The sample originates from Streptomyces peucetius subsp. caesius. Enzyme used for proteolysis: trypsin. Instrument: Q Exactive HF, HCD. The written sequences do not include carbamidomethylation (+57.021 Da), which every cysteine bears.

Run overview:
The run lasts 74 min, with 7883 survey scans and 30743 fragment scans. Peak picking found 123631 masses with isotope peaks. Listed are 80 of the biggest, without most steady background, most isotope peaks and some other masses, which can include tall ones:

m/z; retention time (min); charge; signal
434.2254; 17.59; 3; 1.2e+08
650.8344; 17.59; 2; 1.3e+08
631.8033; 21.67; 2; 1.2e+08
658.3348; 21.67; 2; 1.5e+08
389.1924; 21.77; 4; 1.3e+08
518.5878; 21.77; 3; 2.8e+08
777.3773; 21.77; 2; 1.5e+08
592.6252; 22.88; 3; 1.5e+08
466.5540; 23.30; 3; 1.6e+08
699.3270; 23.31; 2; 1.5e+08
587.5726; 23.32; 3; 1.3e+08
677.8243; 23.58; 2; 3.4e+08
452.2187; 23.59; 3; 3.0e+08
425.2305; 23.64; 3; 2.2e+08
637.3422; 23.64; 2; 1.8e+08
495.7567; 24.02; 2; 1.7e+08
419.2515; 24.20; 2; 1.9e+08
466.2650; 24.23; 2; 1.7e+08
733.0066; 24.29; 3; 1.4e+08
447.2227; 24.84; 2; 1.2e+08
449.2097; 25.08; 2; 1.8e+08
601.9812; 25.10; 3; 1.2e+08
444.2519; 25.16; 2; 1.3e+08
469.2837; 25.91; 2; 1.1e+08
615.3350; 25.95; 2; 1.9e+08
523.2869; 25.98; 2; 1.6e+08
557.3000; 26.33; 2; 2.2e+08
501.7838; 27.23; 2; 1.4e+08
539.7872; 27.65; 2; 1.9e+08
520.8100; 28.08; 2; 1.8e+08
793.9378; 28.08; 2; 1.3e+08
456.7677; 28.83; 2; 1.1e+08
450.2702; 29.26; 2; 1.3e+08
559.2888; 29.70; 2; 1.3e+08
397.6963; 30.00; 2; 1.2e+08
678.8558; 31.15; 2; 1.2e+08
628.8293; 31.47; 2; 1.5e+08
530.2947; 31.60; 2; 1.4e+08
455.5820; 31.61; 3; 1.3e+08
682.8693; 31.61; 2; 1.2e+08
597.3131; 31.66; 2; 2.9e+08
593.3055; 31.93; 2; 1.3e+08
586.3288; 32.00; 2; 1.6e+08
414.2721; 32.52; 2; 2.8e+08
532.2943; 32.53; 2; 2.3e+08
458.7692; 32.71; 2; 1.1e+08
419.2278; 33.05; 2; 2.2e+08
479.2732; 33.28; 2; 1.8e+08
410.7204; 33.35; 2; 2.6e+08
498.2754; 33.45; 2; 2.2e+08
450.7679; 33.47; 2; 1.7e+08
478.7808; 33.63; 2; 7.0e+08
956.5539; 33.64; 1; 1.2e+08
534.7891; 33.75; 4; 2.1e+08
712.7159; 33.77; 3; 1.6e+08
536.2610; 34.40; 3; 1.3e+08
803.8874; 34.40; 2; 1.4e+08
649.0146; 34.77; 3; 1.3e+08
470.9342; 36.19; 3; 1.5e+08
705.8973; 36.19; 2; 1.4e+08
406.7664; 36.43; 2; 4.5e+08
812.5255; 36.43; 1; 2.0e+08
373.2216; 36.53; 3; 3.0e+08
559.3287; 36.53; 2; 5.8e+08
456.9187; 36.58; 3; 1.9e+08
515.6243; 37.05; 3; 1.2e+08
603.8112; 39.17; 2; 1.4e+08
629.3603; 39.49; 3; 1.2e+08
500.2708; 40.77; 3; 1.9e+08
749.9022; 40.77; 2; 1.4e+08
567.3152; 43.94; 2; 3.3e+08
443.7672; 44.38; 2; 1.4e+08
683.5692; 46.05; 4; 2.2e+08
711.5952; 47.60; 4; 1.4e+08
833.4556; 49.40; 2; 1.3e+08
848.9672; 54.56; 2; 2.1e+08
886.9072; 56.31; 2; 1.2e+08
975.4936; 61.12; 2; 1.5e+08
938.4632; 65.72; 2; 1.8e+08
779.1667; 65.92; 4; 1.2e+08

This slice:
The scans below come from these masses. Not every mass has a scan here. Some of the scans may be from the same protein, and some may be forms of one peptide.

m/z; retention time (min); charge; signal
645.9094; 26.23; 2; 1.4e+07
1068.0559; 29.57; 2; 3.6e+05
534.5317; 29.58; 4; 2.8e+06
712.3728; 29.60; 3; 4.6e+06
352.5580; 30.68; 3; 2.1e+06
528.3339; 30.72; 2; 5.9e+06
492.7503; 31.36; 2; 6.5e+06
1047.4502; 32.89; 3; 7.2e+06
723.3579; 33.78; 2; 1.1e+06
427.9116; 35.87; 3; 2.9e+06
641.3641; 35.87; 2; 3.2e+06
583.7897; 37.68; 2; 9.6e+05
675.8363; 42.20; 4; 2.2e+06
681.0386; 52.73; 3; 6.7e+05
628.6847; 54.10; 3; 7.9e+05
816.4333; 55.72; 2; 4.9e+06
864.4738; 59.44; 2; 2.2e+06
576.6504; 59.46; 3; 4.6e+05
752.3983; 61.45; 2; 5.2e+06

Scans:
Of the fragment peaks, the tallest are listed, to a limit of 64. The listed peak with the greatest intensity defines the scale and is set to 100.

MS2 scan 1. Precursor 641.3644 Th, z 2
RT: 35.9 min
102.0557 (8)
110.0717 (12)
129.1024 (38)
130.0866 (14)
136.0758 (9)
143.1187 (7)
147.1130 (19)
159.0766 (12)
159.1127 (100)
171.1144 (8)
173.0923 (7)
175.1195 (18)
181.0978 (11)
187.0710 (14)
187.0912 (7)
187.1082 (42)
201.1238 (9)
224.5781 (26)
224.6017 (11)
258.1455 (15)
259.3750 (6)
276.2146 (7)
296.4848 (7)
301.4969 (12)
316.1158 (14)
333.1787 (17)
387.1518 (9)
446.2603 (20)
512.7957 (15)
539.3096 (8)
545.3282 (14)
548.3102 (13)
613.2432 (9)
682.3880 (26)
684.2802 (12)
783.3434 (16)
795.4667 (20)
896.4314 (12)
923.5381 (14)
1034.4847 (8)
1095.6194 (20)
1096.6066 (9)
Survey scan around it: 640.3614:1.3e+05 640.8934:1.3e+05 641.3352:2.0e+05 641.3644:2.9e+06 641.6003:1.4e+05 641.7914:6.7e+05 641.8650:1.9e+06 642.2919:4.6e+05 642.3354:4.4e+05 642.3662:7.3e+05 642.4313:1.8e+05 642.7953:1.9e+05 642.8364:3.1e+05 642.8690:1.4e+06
Proposed peptide: SVATQLHVLGEK, almost certain, 99%
Source protein: Methyltransferase (OGH68_09165, A0ABY6I3S8)
Ions assigned: 102.0557 [imm E] | 110.0717 [imm H] | 129.1024 [y1-H2O] | 130.0866 [y1-NH3] | 143.1187 [internal-VA-CO] | 147.1130 [y1] | 159.1127 [a2] | 171.1144 [internal-VA] | 173.0923 [internal-AT] | 187.1082 [b2] | 258.1455 [b3] | 333.1787 [y3] | 446.2603 [y4] | 512.7957 [y9++] | 539.3096 [y10-H2O++] | 545.3282 [y5] | 548.3102 [y10++] | 682.3880 [y6] | 795.4667 [y7] | 923.5381 [y8] | 1095.6194 [y10]
Probable co-eluting peptide: DAEALVAYCDR, 2+, precursor 641.79. Ions: 175.1195 [y1] | 187.0710 [b2] | 316.1158 [b3] | 387.1518 [b4] | 613.2432 [y4] | 684.2802 [y5] | 783.3434 [y6] | 896.4314 [y7]

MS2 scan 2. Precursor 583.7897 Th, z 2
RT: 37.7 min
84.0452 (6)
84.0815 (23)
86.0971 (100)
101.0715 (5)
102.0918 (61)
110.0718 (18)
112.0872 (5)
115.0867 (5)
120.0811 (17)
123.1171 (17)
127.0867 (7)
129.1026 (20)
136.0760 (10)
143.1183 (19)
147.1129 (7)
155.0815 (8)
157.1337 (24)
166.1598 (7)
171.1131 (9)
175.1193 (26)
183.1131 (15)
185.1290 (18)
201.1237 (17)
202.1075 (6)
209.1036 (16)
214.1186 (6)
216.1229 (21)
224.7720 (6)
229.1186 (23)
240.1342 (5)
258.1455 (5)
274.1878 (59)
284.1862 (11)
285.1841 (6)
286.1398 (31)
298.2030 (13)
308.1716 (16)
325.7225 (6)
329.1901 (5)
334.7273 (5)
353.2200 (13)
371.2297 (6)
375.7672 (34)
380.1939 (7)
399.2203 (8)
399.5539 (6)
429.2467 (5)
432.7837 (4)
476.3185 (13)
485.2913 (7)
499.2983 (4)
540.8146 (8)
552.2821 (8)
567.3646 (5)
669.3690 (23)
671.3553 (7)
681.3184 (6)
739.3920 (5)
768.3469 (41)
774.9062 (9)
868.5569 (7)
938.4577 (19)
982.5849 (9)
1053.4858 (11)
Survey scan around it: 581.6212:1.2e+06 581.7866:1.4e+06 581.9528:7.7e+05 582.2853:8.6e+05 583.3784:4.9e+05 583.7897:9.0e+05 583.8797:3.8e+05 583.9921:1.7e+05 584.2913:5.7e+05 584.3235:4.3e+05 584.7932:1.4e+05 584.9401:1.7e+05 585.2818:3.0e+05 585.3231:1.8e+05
Proposed peptide: LDGLSEYDVR, almost certain, 99%
Ions assigned: 84.0452 [imm E-H2O] | 86.0971 [imm L/I] | 112.0872 [imm R-NH3] | 136.0760 [imm Y] | 175.1193 [y1] | 201.1237 [a2] | 229.1186 [b2] | 258.1455 [a3] | 274.1878 [y2] | 286.1398 [b3] | 371.2297 [a4] | 399.2203 [b4] | 552.2821 [y4] | 681.3184 [y5] | 768.3469 [y6] | 938.4577 [y8] | 1053.4858 [y9]

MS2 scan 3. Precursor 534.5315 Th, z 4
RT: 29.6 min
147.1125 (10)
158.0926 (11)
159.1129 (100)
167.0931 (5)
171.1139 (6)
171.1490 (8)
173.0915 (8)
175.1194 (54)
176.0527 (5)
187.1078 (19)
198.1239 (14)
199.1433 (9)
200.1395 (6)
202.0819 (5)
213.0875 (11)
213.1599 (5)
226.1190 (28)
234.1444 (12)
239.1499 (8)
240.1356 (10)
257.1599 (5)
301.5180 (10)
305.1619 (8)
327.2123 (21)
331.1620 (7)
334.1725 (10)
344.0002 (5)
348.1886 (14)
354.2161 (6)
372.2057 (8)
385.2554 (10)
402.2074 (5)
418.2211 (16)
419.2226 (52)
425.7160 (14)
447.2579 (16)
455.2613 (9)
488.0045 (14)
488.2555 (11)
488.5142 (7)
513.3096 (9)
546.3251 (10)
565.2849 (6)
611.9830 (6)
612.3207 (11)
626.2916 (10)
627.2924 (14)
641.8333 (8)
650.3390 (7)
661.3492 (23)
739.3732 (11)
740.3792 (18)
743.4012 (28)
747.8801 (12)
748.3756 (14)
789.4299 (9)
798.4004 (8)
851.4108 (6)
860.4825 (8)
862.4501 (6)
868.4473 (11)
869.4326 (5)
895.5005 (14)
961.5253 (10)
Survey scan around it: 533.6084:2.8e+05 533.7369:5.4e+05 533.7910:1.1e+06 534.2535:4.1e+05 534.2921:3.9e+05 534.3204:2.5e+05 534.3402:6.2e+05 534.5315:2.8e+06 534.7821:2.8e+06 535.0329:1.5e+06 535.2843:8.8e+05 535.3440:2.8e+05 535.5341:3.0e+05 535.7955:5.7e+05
Proposed peptide: SVPQKTPDYSATAKDVVNSK, almost certain, 99%
Ions assigned: 147.1125 [y1] | 159.1129 [a2] | 187.1078 [b2] | 234.1444 [y2] | 331.1620 [y3-NH3] | 348.1886 [y3] | 354.2161 [internal-PQK] | 418.2211 [b8-H2O++] | 447.2579 [y4] | 455.2613 [internal-PQKT] | 488.0045 [y18++++] | 488.2555 [y18++++ isotope] | 546.3251 [y5] | 641.8333 [y12++] | 650.3390 [y18+++] | 661.3492 [y6] | 739.3732 [y14-NH3++] | 747.8801 [y14++] | 748.3756 [y14++ isotope] | 798.4004 [y15++] | 860.4825 [y8] | 862.4501 [y16++] | 961.5253 [y9]

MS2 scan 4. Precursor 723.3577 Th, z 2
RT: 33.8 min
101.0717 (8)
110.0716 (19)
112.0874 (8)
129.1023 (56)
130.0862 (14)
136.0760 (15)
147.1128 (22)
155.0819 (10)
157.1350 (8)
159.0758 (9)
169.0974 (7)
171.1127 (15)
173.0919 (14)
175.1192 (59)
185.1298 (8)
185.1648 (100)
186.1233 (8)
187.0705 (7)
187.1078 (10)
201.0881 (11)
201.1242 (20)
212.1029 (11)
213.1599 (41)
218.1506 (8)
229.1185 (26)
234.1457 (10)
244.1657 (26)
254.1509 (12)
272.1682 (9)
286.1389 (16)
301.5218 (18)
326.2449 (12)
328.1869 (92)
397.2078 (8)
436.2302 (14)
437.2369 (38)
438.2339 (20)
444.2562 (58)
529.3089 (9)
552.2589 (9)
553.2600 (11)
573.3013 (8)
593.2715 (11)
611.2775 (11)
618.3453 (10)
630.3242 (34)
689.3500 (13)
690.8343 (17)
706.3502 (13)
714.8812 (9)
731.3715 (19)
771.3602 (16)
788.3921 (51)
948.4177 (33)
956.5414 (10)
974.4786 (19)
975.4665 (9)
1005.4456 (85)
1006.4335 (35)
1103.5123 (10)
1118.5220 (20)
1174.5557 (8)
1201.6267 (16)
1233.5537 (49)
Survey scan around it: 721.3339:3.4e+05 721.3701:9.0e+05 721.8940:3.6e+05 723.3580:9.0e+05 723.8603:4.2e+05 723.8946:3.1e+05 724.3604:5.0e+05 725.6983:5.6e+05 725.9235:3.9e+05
Proposed peptide: VIDLGCGTGEPTAR, almost certain, 99%
Ions assigned: 112.0874 [imm R-NH3] | 155.0819 [internal-TA-H2O] | 159.0758 [internal-GT] | 171.1127 [internal-LG] | 173.0919 [internal-TA] | 175.1192 [y1] | 185.1648 [a2] | 187.0705 [internal-GE] | 201.1242 [internal-ID-CO] | 213.1599 [b2] | 229.1185 [internal-ID] | 286.1389 [internal-DLG] | 328.1869 [b3] | 444.2562 [y4] | 573.3013 [y5] | 630.3242 [y6] | 731.3715 [y7] | 771.3602 [y8-NH3] | 788.3921 [y8] | 948.4177 [y9] | 1005.4456 [y10] | 1118.5220 [y11] | 1233.5537 [y12]

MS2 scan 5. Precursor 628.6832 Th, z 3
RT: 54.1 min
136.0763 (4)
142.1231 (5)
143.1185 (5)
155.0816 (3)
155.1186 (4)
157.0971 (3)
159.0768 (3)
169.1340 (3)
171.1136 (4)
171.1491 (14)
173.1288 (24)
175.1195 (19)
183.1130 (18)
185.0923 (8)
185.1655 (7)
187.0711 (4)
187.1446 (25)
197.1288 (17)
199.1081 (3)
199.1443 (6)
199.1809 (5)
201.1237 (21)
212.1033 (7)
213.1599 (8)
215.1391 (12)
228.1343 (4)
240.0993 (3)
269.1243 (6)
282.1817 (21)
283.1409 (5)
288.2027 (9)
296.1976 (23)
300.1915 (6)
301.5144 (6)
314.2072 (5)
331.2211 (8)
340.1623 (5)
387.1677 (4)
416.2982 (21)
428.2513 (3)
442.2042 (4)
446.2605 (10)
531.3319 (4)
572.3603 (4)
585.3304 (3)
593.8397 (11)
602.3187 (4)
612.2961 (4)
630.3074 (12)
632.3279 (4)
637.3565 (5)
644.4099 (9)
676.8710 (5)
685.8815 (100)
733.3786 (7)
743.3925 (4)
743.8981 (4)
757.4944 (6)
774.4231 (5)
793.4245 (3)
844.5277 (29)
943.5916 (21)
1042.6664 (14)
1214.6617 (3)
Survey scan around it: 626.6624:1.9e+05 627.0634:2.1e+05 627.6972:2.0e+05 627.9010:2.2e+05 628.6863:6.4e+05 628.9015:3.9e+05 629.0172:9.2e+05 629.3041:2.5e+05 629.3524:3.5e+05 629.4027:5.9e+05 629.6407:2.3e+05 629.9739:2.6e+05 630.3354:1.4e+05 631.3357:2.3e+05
Proposed peptide: VTVVDPSPNALFALERR, almost certain, 99%
Source protein: Methyltransferase (OGH68_09165, A0ABY6I3S8)
Ions assigned: 173.1288 [a2] | 175.1195 [y1] | 183.1130 [b2-H2O] | 201.1237 [b2] | 282.1817 [b3-H2O] | 283.1409 [internal-PNA] | 300.1915 [b3] | 331.2211 [y2] | 585.3304 [y10-NH3++] | 593.8397 [y10++] | 637.3565 [y11++] | 676.8710 [y12-H2O++] | 685.8815 [y12++] | 743.3925 [y13++] | 743.8981 [y13++ isotope] | 774.4231 [y6-NH3]

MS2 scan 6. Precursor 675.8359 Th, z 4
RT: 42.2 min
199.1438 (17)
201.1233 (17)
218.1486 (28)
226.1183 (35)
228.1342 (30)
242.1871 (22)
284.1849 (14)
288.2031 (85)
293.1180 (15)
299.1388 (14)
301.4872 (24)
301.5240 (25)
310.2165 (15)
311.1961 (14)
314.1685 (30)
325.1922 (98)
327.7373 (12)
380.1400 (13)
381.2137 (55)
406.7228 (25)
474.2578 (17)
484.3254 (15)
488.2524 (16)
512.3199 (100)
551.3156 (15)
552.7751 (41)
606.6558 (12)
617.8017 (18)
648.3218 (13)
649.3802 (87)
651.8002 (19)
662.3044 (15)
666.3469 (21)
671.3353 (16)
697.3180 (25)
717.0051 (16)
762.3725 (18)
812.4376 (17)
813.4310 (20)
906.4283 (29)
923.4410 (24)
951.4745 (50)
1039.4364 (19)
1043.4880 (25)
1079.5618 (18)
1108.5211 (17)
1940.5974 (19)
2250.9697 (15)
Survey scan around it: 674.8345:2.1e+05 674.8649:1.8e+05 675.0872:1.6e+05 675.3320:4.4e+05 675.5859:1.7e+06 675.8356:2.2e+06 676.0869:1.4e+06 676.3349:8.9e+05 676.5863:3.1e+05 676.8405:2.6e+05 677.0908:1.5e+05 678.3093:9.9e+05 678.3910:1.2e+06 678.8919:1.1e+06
Proposed peptide: RLLEHYYEECLNKGDLDAVYAK selected as M+1, almost certain, 98%
Ions assigned: 201.1233 [y2-NH3] | 218.1486 [y2] | 228.1342 [internal-LN] | 325.1922 [b5++] | 381.2137 [y3] | 406.7228 [b6++] | 484.3254 [a4] | 488.2524 [b7++] | 512.3199 [b4] | 551.3156 [y5] | 552.7751 [b8++] | 649.3802 [b5] | 666.3469 [y6] | 671.3353 [prec-NH3++++] | 697.3180 [b10++] | 717.0051 [b17+++] | 812.4376 [b6] | 951.4745 [y9] | 1079.5618 [y10]

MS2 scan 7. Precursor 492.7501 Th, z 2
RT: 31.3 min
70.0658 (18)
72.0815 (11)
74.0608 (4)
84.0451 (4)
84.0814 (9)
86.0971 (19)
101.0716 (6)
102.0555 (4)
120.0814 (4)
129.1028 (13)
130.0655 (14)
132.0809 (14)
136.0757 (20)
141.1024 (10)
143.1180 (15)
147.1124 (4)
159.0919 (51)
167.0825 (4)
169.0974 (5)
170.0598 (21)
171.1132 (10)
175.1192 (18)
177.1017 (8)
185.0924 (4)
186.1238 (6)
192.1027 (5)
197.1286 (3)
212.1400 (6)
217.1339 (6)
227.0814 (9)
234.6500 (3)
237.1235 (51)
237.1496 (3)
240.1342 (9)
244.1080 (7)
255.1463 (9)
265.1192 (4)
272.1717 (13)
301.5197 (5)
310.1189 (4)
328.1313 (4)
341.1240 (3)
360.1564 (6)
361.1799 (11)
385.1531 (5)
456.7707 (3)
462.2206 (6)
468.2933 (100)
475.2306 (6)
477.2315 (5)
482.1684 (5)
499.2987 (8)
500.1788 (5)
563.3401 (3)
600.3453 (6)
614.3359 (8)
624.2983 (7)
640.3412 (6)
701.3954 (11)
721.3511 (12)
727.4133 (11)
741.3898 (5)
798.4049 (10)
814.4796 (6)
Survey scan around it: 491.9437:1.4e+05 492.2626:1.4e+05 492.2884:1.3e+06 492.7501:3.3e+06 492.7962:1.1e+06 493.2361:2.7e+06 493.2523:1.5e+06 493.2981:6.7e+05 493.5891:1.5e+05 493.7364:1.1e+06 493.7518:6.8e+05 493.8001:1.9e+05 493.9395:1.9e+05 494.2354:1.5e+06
Proposed peptide: WGTGDPVPR, almost certain, 99%
Source protein: Methyltransferase (OGH68_09165, A0ABY6I3S8)
Ions assigned: 70.0658 [imm P] | 72.0815 [imm V] | 74.0608 [imm T] | 159.0919 [imm W] | 175.1192 [y1] | 234.6500 [y4++] | 244.1080 [b2] | 255.1463 [y2-NH3] | 272.1717 [y2] | 468.2933 [y4] | 640.3412 [y6] | 741.3898 [y7] | 798.4049 [y8]

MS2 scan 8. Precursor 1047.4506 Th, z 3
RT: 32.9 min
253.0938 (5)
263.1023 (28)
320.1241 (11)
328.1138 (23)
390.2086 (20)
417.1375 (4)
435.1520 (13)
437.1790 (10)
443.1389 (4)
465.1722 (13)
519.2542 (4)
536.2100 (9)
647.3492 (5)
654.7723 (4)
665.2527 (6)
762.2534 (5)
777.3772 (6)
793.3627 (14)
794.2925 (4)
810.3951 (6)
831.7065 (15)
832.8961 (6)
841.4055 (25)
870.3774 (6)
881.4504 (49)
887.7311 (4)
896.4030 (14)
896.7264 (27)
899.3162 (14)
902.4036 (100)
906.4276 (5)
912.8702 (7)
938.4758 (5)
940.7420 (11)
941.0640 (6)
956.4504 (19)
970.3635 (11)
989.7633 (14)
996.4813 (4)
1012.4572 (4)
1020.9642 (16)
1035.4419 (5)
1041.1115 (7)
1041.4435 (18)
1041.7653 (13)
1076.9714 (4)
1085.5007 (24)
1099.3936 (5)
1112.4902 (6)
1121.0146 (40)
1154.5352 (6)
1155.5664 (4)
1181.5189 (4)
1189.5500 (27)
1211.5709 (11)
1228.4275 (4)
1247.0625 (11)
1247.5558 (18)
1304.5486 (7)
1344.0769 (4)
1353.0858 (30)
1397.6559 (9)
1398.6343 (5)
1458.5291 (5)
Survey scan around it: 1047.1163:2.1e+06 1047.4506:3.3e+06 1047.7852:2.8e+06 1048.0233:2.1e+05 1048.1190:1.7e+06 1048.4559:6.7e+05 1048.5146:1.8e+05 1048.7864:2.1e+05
Proposed peptide: no confident match

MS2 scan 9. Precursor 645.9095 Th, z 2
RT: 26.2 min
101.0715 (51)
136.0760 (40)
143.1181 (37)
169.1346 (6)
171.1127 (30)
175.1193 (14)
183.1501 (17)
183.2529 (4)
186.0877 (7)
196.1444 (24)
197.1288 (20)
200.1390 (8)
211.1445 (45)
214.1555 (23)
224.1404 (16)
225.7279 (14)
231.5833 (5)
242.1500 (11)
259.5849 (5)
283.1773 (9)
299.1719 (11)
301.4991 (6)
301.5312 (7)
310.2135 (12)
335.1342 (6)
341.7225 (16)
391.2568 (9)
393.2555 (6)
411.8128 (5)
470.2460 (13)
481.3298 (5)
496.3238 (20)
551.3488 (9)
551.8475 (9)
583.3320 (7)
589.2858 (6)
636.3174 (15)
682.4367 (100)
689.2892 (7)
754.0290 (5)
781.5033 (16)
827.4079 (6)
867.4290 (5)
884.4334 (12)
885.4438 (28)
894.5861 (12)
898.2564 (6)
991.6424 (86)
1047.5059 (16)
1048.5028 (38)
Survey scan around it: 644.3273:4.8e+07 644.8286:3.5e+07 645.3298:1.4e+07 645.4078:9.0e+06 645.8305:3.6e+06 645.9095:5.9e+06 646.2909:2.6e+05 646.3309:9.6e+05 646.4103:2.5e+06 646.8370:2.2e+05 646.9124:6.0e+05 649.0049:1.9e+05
Proposed peptide: none found
Some peaks fit a peptide that may have been co-isolated: GLQPLVPGKKPR, 2+, precursor 645.41. Ions: 171.1127 [b2] | 175.1193 [y1] | 299.1719 [b3] | 682.4367 [y6] | 781.5033 [y7] | 894.5861 [y8] | 991.6424 [y9]

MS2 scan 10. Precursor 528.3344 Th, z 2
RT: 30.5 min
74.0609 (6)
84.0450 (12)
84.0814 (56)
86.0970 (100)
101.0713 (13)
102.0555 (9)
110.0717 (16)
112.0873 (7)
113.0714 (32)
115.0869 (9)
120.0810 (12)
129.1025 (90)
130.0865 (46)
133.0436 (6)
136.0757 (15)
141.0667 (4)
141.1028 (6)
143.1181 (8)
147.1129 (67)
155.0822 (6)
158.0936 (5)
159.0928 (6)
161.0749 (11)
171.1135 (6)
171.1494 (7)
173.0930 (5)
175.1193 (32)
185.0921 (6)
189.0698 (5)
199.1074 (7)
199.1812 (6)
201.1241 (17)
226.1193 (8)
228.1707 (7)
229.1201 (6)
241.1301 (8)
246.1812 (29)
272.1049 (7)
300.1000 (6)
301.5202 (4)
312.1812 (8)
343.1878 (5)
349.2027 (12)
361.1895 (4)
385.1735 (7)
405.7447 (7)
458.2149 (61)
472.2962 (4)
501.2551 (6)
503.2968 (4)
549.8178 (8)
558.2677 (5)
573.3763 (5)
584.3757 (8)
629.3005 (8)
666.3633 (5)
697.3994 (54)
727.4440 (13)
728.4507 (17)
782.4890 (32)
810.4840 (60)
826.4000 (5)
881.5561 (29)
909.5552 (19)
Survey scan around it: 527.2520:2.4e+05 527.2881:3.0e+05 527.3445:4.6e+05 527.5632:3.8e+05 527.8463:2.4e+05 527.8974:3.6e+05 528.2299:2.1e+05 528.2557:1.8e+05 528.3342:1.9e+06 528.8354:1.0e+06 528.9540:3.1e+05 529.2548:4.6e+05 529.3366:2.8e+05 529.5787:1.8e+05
Proposed peptide: TRTLPAGLVK, highly likely, 90%
Ions assigned: 74.0609 [a1] | 84.0814 [imm K-NH3] | 86.0970 [imm L/I] | 112.0873 [imm R-NH3] | 129.1025 [y1-H2O] | 130.0865 [y1-NH3] | 147.1129 [y1] | 226.1193 [internal-PAG] | 228.1707 [y2-H2O] | 241.1301 [b2-NH3] | 246.1812 [y2] | 312.1812 [b6-NH3++] | 349.2027 [b7++] | 405.7447 [b8++] | 584.3757 [y6] | 697.3994 [b7] | 782.4890 [a8] | 810.4840 [b8] | 881.5561 [a9] | 909.5552 [b9]

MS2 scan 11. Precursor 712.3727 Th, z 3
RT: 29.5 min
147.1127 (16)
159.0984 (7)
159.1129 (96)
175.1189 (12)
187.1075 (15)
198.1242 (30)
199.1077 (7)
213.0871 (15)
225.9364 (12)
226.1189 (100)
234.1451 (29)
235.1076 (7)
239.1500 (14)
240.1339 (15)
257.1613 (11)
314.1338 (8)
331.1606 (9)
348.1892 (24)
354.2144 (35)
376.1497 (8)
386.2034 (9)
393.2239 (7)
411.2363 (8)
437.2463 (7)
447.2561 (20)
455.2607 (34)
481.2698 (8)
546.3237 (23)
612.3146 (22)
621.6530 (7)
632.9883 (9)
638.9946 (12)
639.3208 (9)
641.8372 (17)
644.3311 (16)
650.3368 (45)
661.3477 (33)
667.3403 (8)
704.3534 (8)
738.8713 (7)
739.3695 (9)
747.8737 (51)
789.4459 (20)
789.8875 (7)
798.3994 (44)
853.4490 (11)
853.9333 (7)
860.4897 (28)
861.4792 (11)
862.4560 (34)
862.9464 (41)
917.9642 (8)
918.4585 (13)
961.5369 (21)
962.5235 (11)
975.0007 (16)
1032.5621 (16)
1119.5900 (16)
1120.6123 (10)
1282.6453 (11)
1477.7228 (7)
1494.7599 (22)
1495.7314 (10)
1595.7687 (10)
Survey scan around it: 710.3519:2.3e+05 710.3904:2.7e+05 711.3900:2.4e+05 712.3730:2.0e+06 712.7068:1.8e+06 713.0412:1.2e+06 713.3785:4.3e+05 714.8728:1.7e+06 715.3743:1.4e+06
Same neutral mass as scan 3, at another charge and at about the same time. Recurring here: that scan's y6, y8, y9, y12++, y14++, y15++, y16++ and y18+++.
Proposed peptide: SVPQKTPDYSATAKDVVNSK, almost certain, 99%
Ions assigned: 147.1127 [y1] | 159.1129 [a2] | 187.1075 [b2] | 198.1242 [internal-PQ-CO] | 199.1077 [internal-TP] | 213.0871 [internal-PD] | 226.1189 [internal-PQ] | 234.1451 [y2] | 257.1613 [internal-QK] | 314.1338 [internal-TPD] | 331.1606 [y3-NH3] | 348.1892 [y3] | 354.2144 [internal-PQK] | 376.1497 [internal-PDY] | 447.2561 [y4] | 455.2607 [internal-PQKT] | 481.2698 [y9++] | 546.3237 [y5] | 641.8372 [y12++] | 644.3311 [y6-NH3] | 650.3368 [y18+++] | 661.3477 [y6] | 667.3403 [internal-PQKTPD] | 738.8713 [y14-H2O++] | 739.3695 [y14-NH3++] | 747.8737 [y14++] | 789.4459 [y7] | 789.8875 [y15-NH3++] | 798.3994 [y15++] | 853.4490 [b8] | 853.9333 [y16-NH3++] | 860.4897 [y8] | 862.4560 [y16++] | 917.9642 [y17-NH3++] | 918.4585 [y17-NH3++ isotope] | 961.5369 [y9] | 975.0007 [y18++] | 1032.5621 [y10] | 1119.5900 [y11] | 1282.6453 [y12] | 1477.7228 [y14-NH3] | 1494.7599 [y14] | 1595.7687 [y15]

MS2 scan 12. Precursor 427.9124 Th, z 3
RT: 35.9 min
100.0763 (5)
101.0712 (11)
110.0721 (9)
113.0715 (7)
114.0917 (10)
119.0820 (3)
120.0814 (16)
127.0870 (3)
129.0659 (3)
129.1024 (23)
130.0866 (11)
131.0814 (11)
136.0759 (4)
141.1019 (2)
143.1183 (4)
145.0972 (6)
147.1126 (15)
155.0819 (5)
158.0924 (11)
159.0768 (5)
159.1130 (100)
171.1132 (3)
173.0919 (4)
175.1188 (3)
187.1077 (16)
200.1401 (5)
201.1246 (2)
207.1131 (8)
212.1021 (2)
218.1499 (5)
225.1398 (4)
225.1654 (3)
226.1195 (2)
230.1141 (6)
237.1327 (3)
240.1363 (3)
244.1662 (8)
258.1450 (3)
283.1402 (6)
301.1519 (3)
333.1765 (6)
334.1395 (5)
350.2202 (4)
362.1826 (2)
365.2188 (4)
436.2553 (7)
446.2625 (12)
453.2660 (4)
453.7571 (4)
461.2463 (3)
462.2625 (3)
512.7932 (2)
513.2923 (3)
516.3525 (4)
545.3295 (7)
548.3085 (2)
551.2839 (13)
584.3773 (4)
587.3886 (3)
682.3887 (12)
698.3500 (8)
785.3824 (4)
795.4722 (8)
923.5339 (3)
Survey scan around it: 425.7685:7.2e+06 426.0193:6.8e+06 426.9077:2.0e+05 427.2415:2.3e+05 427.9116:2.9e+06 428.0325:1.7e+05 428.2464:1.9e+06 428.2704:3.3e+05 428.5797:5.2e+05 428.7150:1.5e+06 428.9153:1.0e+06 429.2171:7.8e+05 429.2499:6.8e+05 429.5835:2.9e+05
Same neutral mass as scan 1, at another charge and at about the same time. The peaks in common include scan 1's y3, y4, y5, y6, y7, y8, y9++ and y10++.
Proposed peptide: SVATQLHVLGEK, almost certain, 99%
Source protein: Methyltransferase (OGH68_09165, A0ABY6I3S8)
Ions assigned: 101.0712 [imm Q] | 110.0721 [imm H] | 129.1024 [y1-H2O] | 130.0866 [y1-NH3] | 143.1183 [internal-VA-CO] | 145.0972 [internal-AT-CO] | 147.1126 [y1] | 155.0819 [internal-AT-H2O] | 159.1130 [a2] | 171.1132 [internal-VA] | 173.0919 [internal-AT] | 187.1077 [b2] | 212.1021 [internal-TQ-H2O] | 230.1141 [internal-TQ] | 237.1327 [internal-HV] | 240.1363 [b3-H2O] | 258.1450 [b3] | 283.1402 [internal-ATQ-H2O] | 301.1519 [internal-ATQ] | 333.1765 [y3] | 350.2202 [internal-LHV] | 446.2625 [y4] | 453.2660 [y8-H2O++] | 453.7571 [y8-NH3++] | 512.7932 [y9++] | 545.3295 [y5] | 548.3085 [y10++] | 682.3887 [y6] | 795.4722 [y7] | 923.5339 [y8]
Probable co-eluting peptide: ASFDAFAK, 2+, precursor 428.71. Ions: 159.0768 [b2] | 218.1499 [y2] | 365.2188 [y3] | 436.2553 [y4] | 551.2839 [y5] | 698.3500 [y6] | 785.3824 [y7]

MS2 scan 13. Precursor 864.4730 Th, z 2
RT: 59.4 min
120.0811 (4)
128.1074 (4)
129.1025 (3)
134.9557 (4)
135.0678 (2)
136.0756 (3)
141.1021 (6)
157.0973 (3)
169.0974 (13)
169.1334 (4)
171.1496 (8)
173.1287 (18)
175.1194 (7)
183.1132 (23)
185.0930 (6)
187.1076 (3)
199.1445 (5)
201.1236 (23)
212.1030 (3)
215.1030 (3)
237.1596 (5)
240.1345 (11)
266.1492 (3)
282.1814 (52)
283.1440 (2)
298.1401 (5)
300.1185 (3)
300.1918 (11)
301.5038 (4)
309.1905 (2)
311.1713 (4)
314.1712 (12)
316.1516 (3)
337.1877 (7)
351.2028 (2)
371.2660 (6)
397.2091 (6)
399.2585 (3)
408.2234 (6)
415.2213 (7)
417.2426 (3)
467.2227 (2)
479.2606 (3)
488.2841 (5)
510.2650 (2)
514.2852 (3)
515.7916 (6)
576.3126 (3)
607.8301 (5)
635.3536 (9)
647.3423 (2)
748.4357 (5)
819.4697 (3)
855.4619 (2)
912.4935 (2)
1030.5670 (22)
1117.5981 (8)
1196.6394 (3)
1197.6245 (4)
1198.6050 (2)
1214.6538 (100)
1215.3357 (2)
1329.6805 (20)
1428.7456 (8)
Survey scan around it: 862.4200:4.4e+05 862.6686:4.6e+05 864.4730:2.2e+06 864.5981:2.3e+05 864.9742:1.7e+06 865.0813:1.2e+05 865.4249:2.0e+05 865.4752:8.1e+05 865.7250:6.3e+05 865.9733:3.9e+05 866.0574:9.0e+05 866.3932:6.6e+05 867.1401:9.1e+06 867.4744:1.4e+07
Against scan 5, this peptide measures about 156.10 Da lighter. The peaks in common include scan 5's b2, b3 and y1. Shifted by that mass, divided by the ion's charge: that scan's y10++ to 515.7916 (y9++ here), y12++ to 607.8301 (y11++ here).
Proposed peptide: VTVVDPSPNALFALER, almost certain, 99%
Source protein: Methyltransferase (OGH68_09165, A0ABY6I3S8)
Ions assigned: 120.0811 [imm F] | 157.0973 [internal-PS-CO] | 171.1496 [internal-VV-CO] | 173.1287 [a2] | 175.1194 [y1] | 183.1132 [b2-H2O] | 185.0930 [internal-PS] | 187.1076 [internal-VD-CO] | 199.1445 [internal-VV] | 201.1236 [b2] | 212.1030 [internal-PN] | 215.1030 [internal-VD] | 282.1814 [b3-H2O] | 300.1185 [internal-DPS] | 300.1918 [b3] | 314.1712 [internal-VVD] | 371.2660 [a4] | 399.2585 [b4] | 415.2213 [internal-TVVD] | 417.2426 [y3] | 467.2227 [internal-PSPNA] | 488.2841 [y4] | 514.2852 [b5] | 515.7916 [y9++] | 607.8301 [y11++] | 635.3536 [y5] | 748.4357 [y6] | 819.4697 [y7] | 855.4619 [prec-H2O++] | 1030.5670 [y9] | 1117.5981 [y10] | 1196.6394 [y11-H2O] | 1197.6245 [y11-NH3] | 1214.6538 [y11] | 1329.6805 [y12] | 1428.7456 [y13]

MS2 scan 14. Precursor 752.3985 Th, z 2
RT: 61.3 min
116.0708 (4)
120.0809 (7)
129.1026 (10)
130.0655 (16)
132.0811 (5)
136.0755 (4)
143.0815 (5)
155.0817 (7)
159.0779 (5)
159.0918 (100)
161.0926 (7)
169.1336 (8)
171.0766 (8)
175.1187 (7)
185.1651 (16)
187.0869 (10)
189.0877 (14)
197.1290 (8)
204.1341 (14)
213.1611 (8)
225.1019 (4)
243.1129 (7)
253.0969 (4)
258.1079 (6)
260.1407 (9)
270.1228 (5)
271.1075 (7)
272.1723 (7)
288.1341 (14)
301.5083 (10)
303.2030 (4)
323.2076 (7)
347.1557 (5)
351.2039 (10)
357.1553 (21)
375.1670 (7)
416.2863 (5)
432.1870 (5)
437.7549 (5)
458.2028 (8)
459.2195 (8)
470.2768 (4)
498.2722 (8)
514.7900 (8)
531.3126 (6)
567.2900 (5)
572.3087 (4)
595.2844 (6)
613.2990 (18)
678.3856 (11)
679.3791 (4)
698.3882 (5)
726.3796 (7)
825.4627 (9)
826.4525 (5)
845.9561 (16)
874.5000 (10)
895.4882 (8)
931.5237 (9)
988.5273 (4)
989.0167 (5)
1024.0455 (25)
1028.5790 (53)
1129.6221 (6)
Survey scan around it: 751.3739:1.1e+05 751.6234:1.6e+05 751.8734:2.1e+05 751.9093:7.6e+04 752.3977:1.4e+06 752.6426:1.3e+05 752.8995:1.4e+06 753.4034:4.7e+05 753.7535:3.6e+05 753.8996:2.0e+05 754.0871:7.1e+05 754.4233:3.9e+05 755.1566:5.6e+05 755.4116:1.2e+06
Proposed peptide: STWTPGPVFDLVGK, almost certain, 99%
Ions assigned: 120.0809 [imm F] | 129.1026 [y1-H2O] | 155.0817 [internal-PG] | 159.0918 [imm W] | 161.0926 [a2] | 169.1336 [internal-PV-CO] | 171.0766 [b2-H2O] | 185.1651 [internal-LV-CO] | 189.0877 [b2] | 197.1290 [internal-PV] | 204.1341 [y2] | 213.1611 [internal-LV] | 260.1407 [internal-TW-CO] | 270.1228 [internal-TW-H2O] | 288.1341 [internal-TW] | 303.2030 [y3] | 351.2039 [internal-PGPV] | 357.1553 [b3-H2O] | 375.1670 [b3] | 416.2863 [y4] | 437.7549 [y8++] | 458.2028 [b4-H2O] | 498.2722 [internal-PGPVF] | 514.7900 [y10++] | 531.3126 [y5] | 572.3087 [internal-PVFDL] | 613.2990 [internal-PGPVFD] | 678.3856 [y6] | 874.5000 [y8] | 931.5237 [y9] | 1028.5790 [y10] | 1129.6221 [y11]

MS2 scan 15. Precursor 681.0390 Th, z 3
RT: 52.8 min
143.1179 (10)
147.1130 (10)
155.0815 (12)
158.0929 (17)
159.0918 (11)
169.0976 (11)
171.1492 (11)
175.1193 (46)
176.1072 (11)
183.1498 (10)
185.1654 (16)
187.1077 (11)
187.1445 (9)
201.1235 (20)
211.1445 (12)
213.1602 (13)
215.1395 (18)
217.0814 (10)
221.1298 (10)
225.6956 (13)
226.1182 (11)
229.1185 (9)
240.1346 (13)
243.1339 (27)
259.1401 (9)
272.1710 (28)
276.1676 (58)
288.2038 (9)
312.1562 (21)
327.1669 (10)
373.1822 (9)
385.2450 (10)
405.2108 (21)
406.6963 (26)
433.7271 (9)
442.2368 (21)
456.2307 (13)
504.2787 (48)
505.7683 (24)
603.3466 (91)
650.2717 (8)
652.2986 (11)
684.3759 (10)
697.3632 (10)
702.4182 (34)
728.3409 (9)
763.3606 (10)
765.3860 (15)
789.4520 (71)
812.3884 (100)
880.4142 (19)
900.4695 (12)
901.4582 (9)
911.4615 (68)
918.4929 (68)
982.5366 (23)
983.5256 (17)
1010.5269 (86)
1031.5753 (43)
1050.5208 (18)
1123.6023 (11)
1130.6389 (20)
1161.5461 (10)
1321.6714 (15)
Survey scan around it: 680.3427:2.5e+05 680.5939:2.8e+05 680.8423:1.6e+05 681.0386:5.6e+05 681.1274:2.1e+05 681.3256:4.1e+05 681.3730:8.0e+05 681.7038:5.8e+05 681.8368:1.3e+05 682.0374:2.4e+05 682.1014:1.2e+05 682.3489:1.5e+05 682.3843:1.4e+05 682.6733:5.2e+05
Proposed peptide: TDRPLNDVVIESVVVETR, almost certain, 99%
Ions assigned: 158.0929 [y1-NH3] | 169.0976 [internal-SV-H2O] | 175.1193 [y1] | 183.1498 [internal-PL-CO] | 185.1654 [internal-VI-CO] | 187.1077 [internal-SV] | 201.1235 [internal-VE-CO] | 211.1445 [internal-PL] | 213.1602 [internal-VI] | 215.1395 [internal-IE-CO] | 217.0814 [b2] | 229.1185 [internal-VE] | 243.1339 [internal-IE] | 259.1401 [y2-NH3] | 276.1676 [y2] | 373.1822 [b3] | 385.2450 [internal-SVVV] | 405.2108 [y3] | 406.6963 [b7++] | 456.2307 [b8++] | 504.2787 [y4] | 505.7683 [b9++] | 603.3466 [y5] | 697.3632 [b6] | 702.4182 [y6] | 789.4520 [y7] | 812.3884 [b7] | 900.4695 [y8-H2O] | 901.4582 [y8-NH3] | 911.4615 [b8] | 918.4929 [y8] | 982.5366 [a9] | 1010.5269 [b9] | 1031.5753 [y9] | 1123.6023 [b10] | 1130.6389 [y10] | 1321.6714 [b12-H2O]

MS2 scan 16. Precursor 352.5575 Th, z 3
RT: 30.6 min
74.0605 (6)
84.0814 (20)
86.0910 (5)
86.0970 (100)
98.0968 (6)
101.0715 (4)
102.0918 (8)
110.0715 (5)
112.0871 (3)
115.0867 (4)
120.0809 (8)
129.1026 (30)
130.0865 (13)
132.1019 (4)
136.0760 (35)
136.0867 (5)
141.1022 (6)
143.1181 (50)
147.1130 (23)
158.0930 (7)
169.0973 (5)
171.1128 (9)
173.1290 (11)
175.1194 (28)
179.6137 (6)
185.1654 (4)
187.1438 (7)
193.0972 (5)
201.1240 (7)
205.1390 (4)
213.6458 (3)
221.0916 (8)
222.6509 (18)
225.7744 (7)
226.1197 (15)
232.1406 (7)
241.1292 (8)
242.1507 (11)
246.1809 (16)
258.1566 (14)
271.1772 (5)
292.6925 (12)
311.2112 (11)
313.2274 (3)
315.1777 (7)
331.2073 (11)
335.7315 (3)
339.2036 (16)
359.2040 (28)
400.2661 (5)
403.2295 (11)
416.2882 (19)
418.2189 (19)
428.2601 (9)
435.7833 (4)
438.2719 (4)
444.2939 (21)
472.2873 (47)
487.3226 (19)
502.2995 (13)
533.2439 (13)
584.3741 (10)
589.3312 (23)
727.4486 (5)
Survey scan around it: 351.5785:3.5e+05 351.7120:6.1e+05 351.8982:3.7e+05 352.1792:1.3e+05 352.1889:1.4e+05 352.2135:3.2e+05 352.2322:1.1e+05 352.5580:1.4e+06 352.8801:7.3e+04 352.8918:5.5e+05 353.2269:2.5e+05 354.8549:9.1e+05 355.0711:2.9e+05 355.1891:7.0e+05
The same neutral mass as scan 10, at another charge and at about the same time. The peaks in common include that scan's y1, y2 and y6.
Proposed peptide: TRTLPAGLVK, almost certain, 99%
Ions assigned: 74.0605 [y1++] | 84.0814 [imm K-NH3] | 86.0970 [imm L/I] | 112.0871 [imm R-NH3] | 129.1026 [y1-H2O] | 130.0865 [y1-NH3] | 147.1130 [y1] | 226.1197 [internal-PAG] | 241.1292 [b2-NH3] | 242.1507 [internal-AGL] | 246.1809 [y2] | 258.1566 [b2] | 292.6925 [y6++] | 331.2073 [a3] | 339.2036 [internal-LPAG] | 359.2040 [b3] | 416.2882 [y4] | 438.2719 [internal-PAGLV] | 444.2939 [a4] | 472.2873 [b4] | 487.3226 [y5] | 584.3741 [y6]

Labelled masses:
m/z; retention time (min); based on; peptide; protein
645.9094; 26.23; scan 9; not assigned; -
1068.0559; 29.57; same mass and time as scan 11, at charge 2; SVPQKTPDYSATAKDVVNSK; -
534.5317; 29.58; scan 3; SVPQKTPDYSATAKDVVNSK; -
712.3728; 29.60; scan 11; SVPQKTPDYSATAKDVVNSK; -
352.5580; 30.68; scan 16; TRTLPAGLVK; -
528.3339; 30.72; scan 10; TRTLPAGLVK; -
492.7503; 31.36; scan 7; WGTGDPVPR; Methyltransferase (A0ABY6I3S8)
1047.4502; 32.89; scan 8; not assigned; -
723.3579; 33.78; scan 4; VIDLGCGTGEPTAR; -
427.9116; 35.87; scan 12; SVATQLHVLGEK; Methyltransferase (A0ABY6I3S8)
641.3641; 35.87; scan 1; SVATQLHVLGEK; Methyltransferase (A0ABY6I3S8)
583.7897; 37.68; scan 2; LDGLSEYDVR; -
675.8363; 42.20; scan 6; RLLEHYYEECLNKGDLDAVYAK selected as M+1; -
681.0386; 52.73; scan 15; TDRPLNDVVIESVVVETR; -
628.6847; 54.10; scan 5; VTVVDPSPNALFALERR; Methyltransferase (A0ABY6I3S8)
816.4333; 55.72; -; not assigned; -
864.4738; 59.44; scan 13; VTVVDPSPNALFALER; Methyltransferase (A0ABY6I3S8)
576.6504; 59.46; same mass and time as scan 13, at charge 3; VTVVDPSPNALFALER; Methyltransferase (A0ABY6I3S8)
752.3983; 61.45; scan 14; STWTPGPVFDLVGK; -

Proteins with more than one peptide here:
- Scans 1, 5, 7, 12 and 13: 4 peptides of Methyltransferase (OGH68_09165, A0ABY6I3S8). These scans cover residues 68-84, 179-187 and 248-259 of its 261 residues.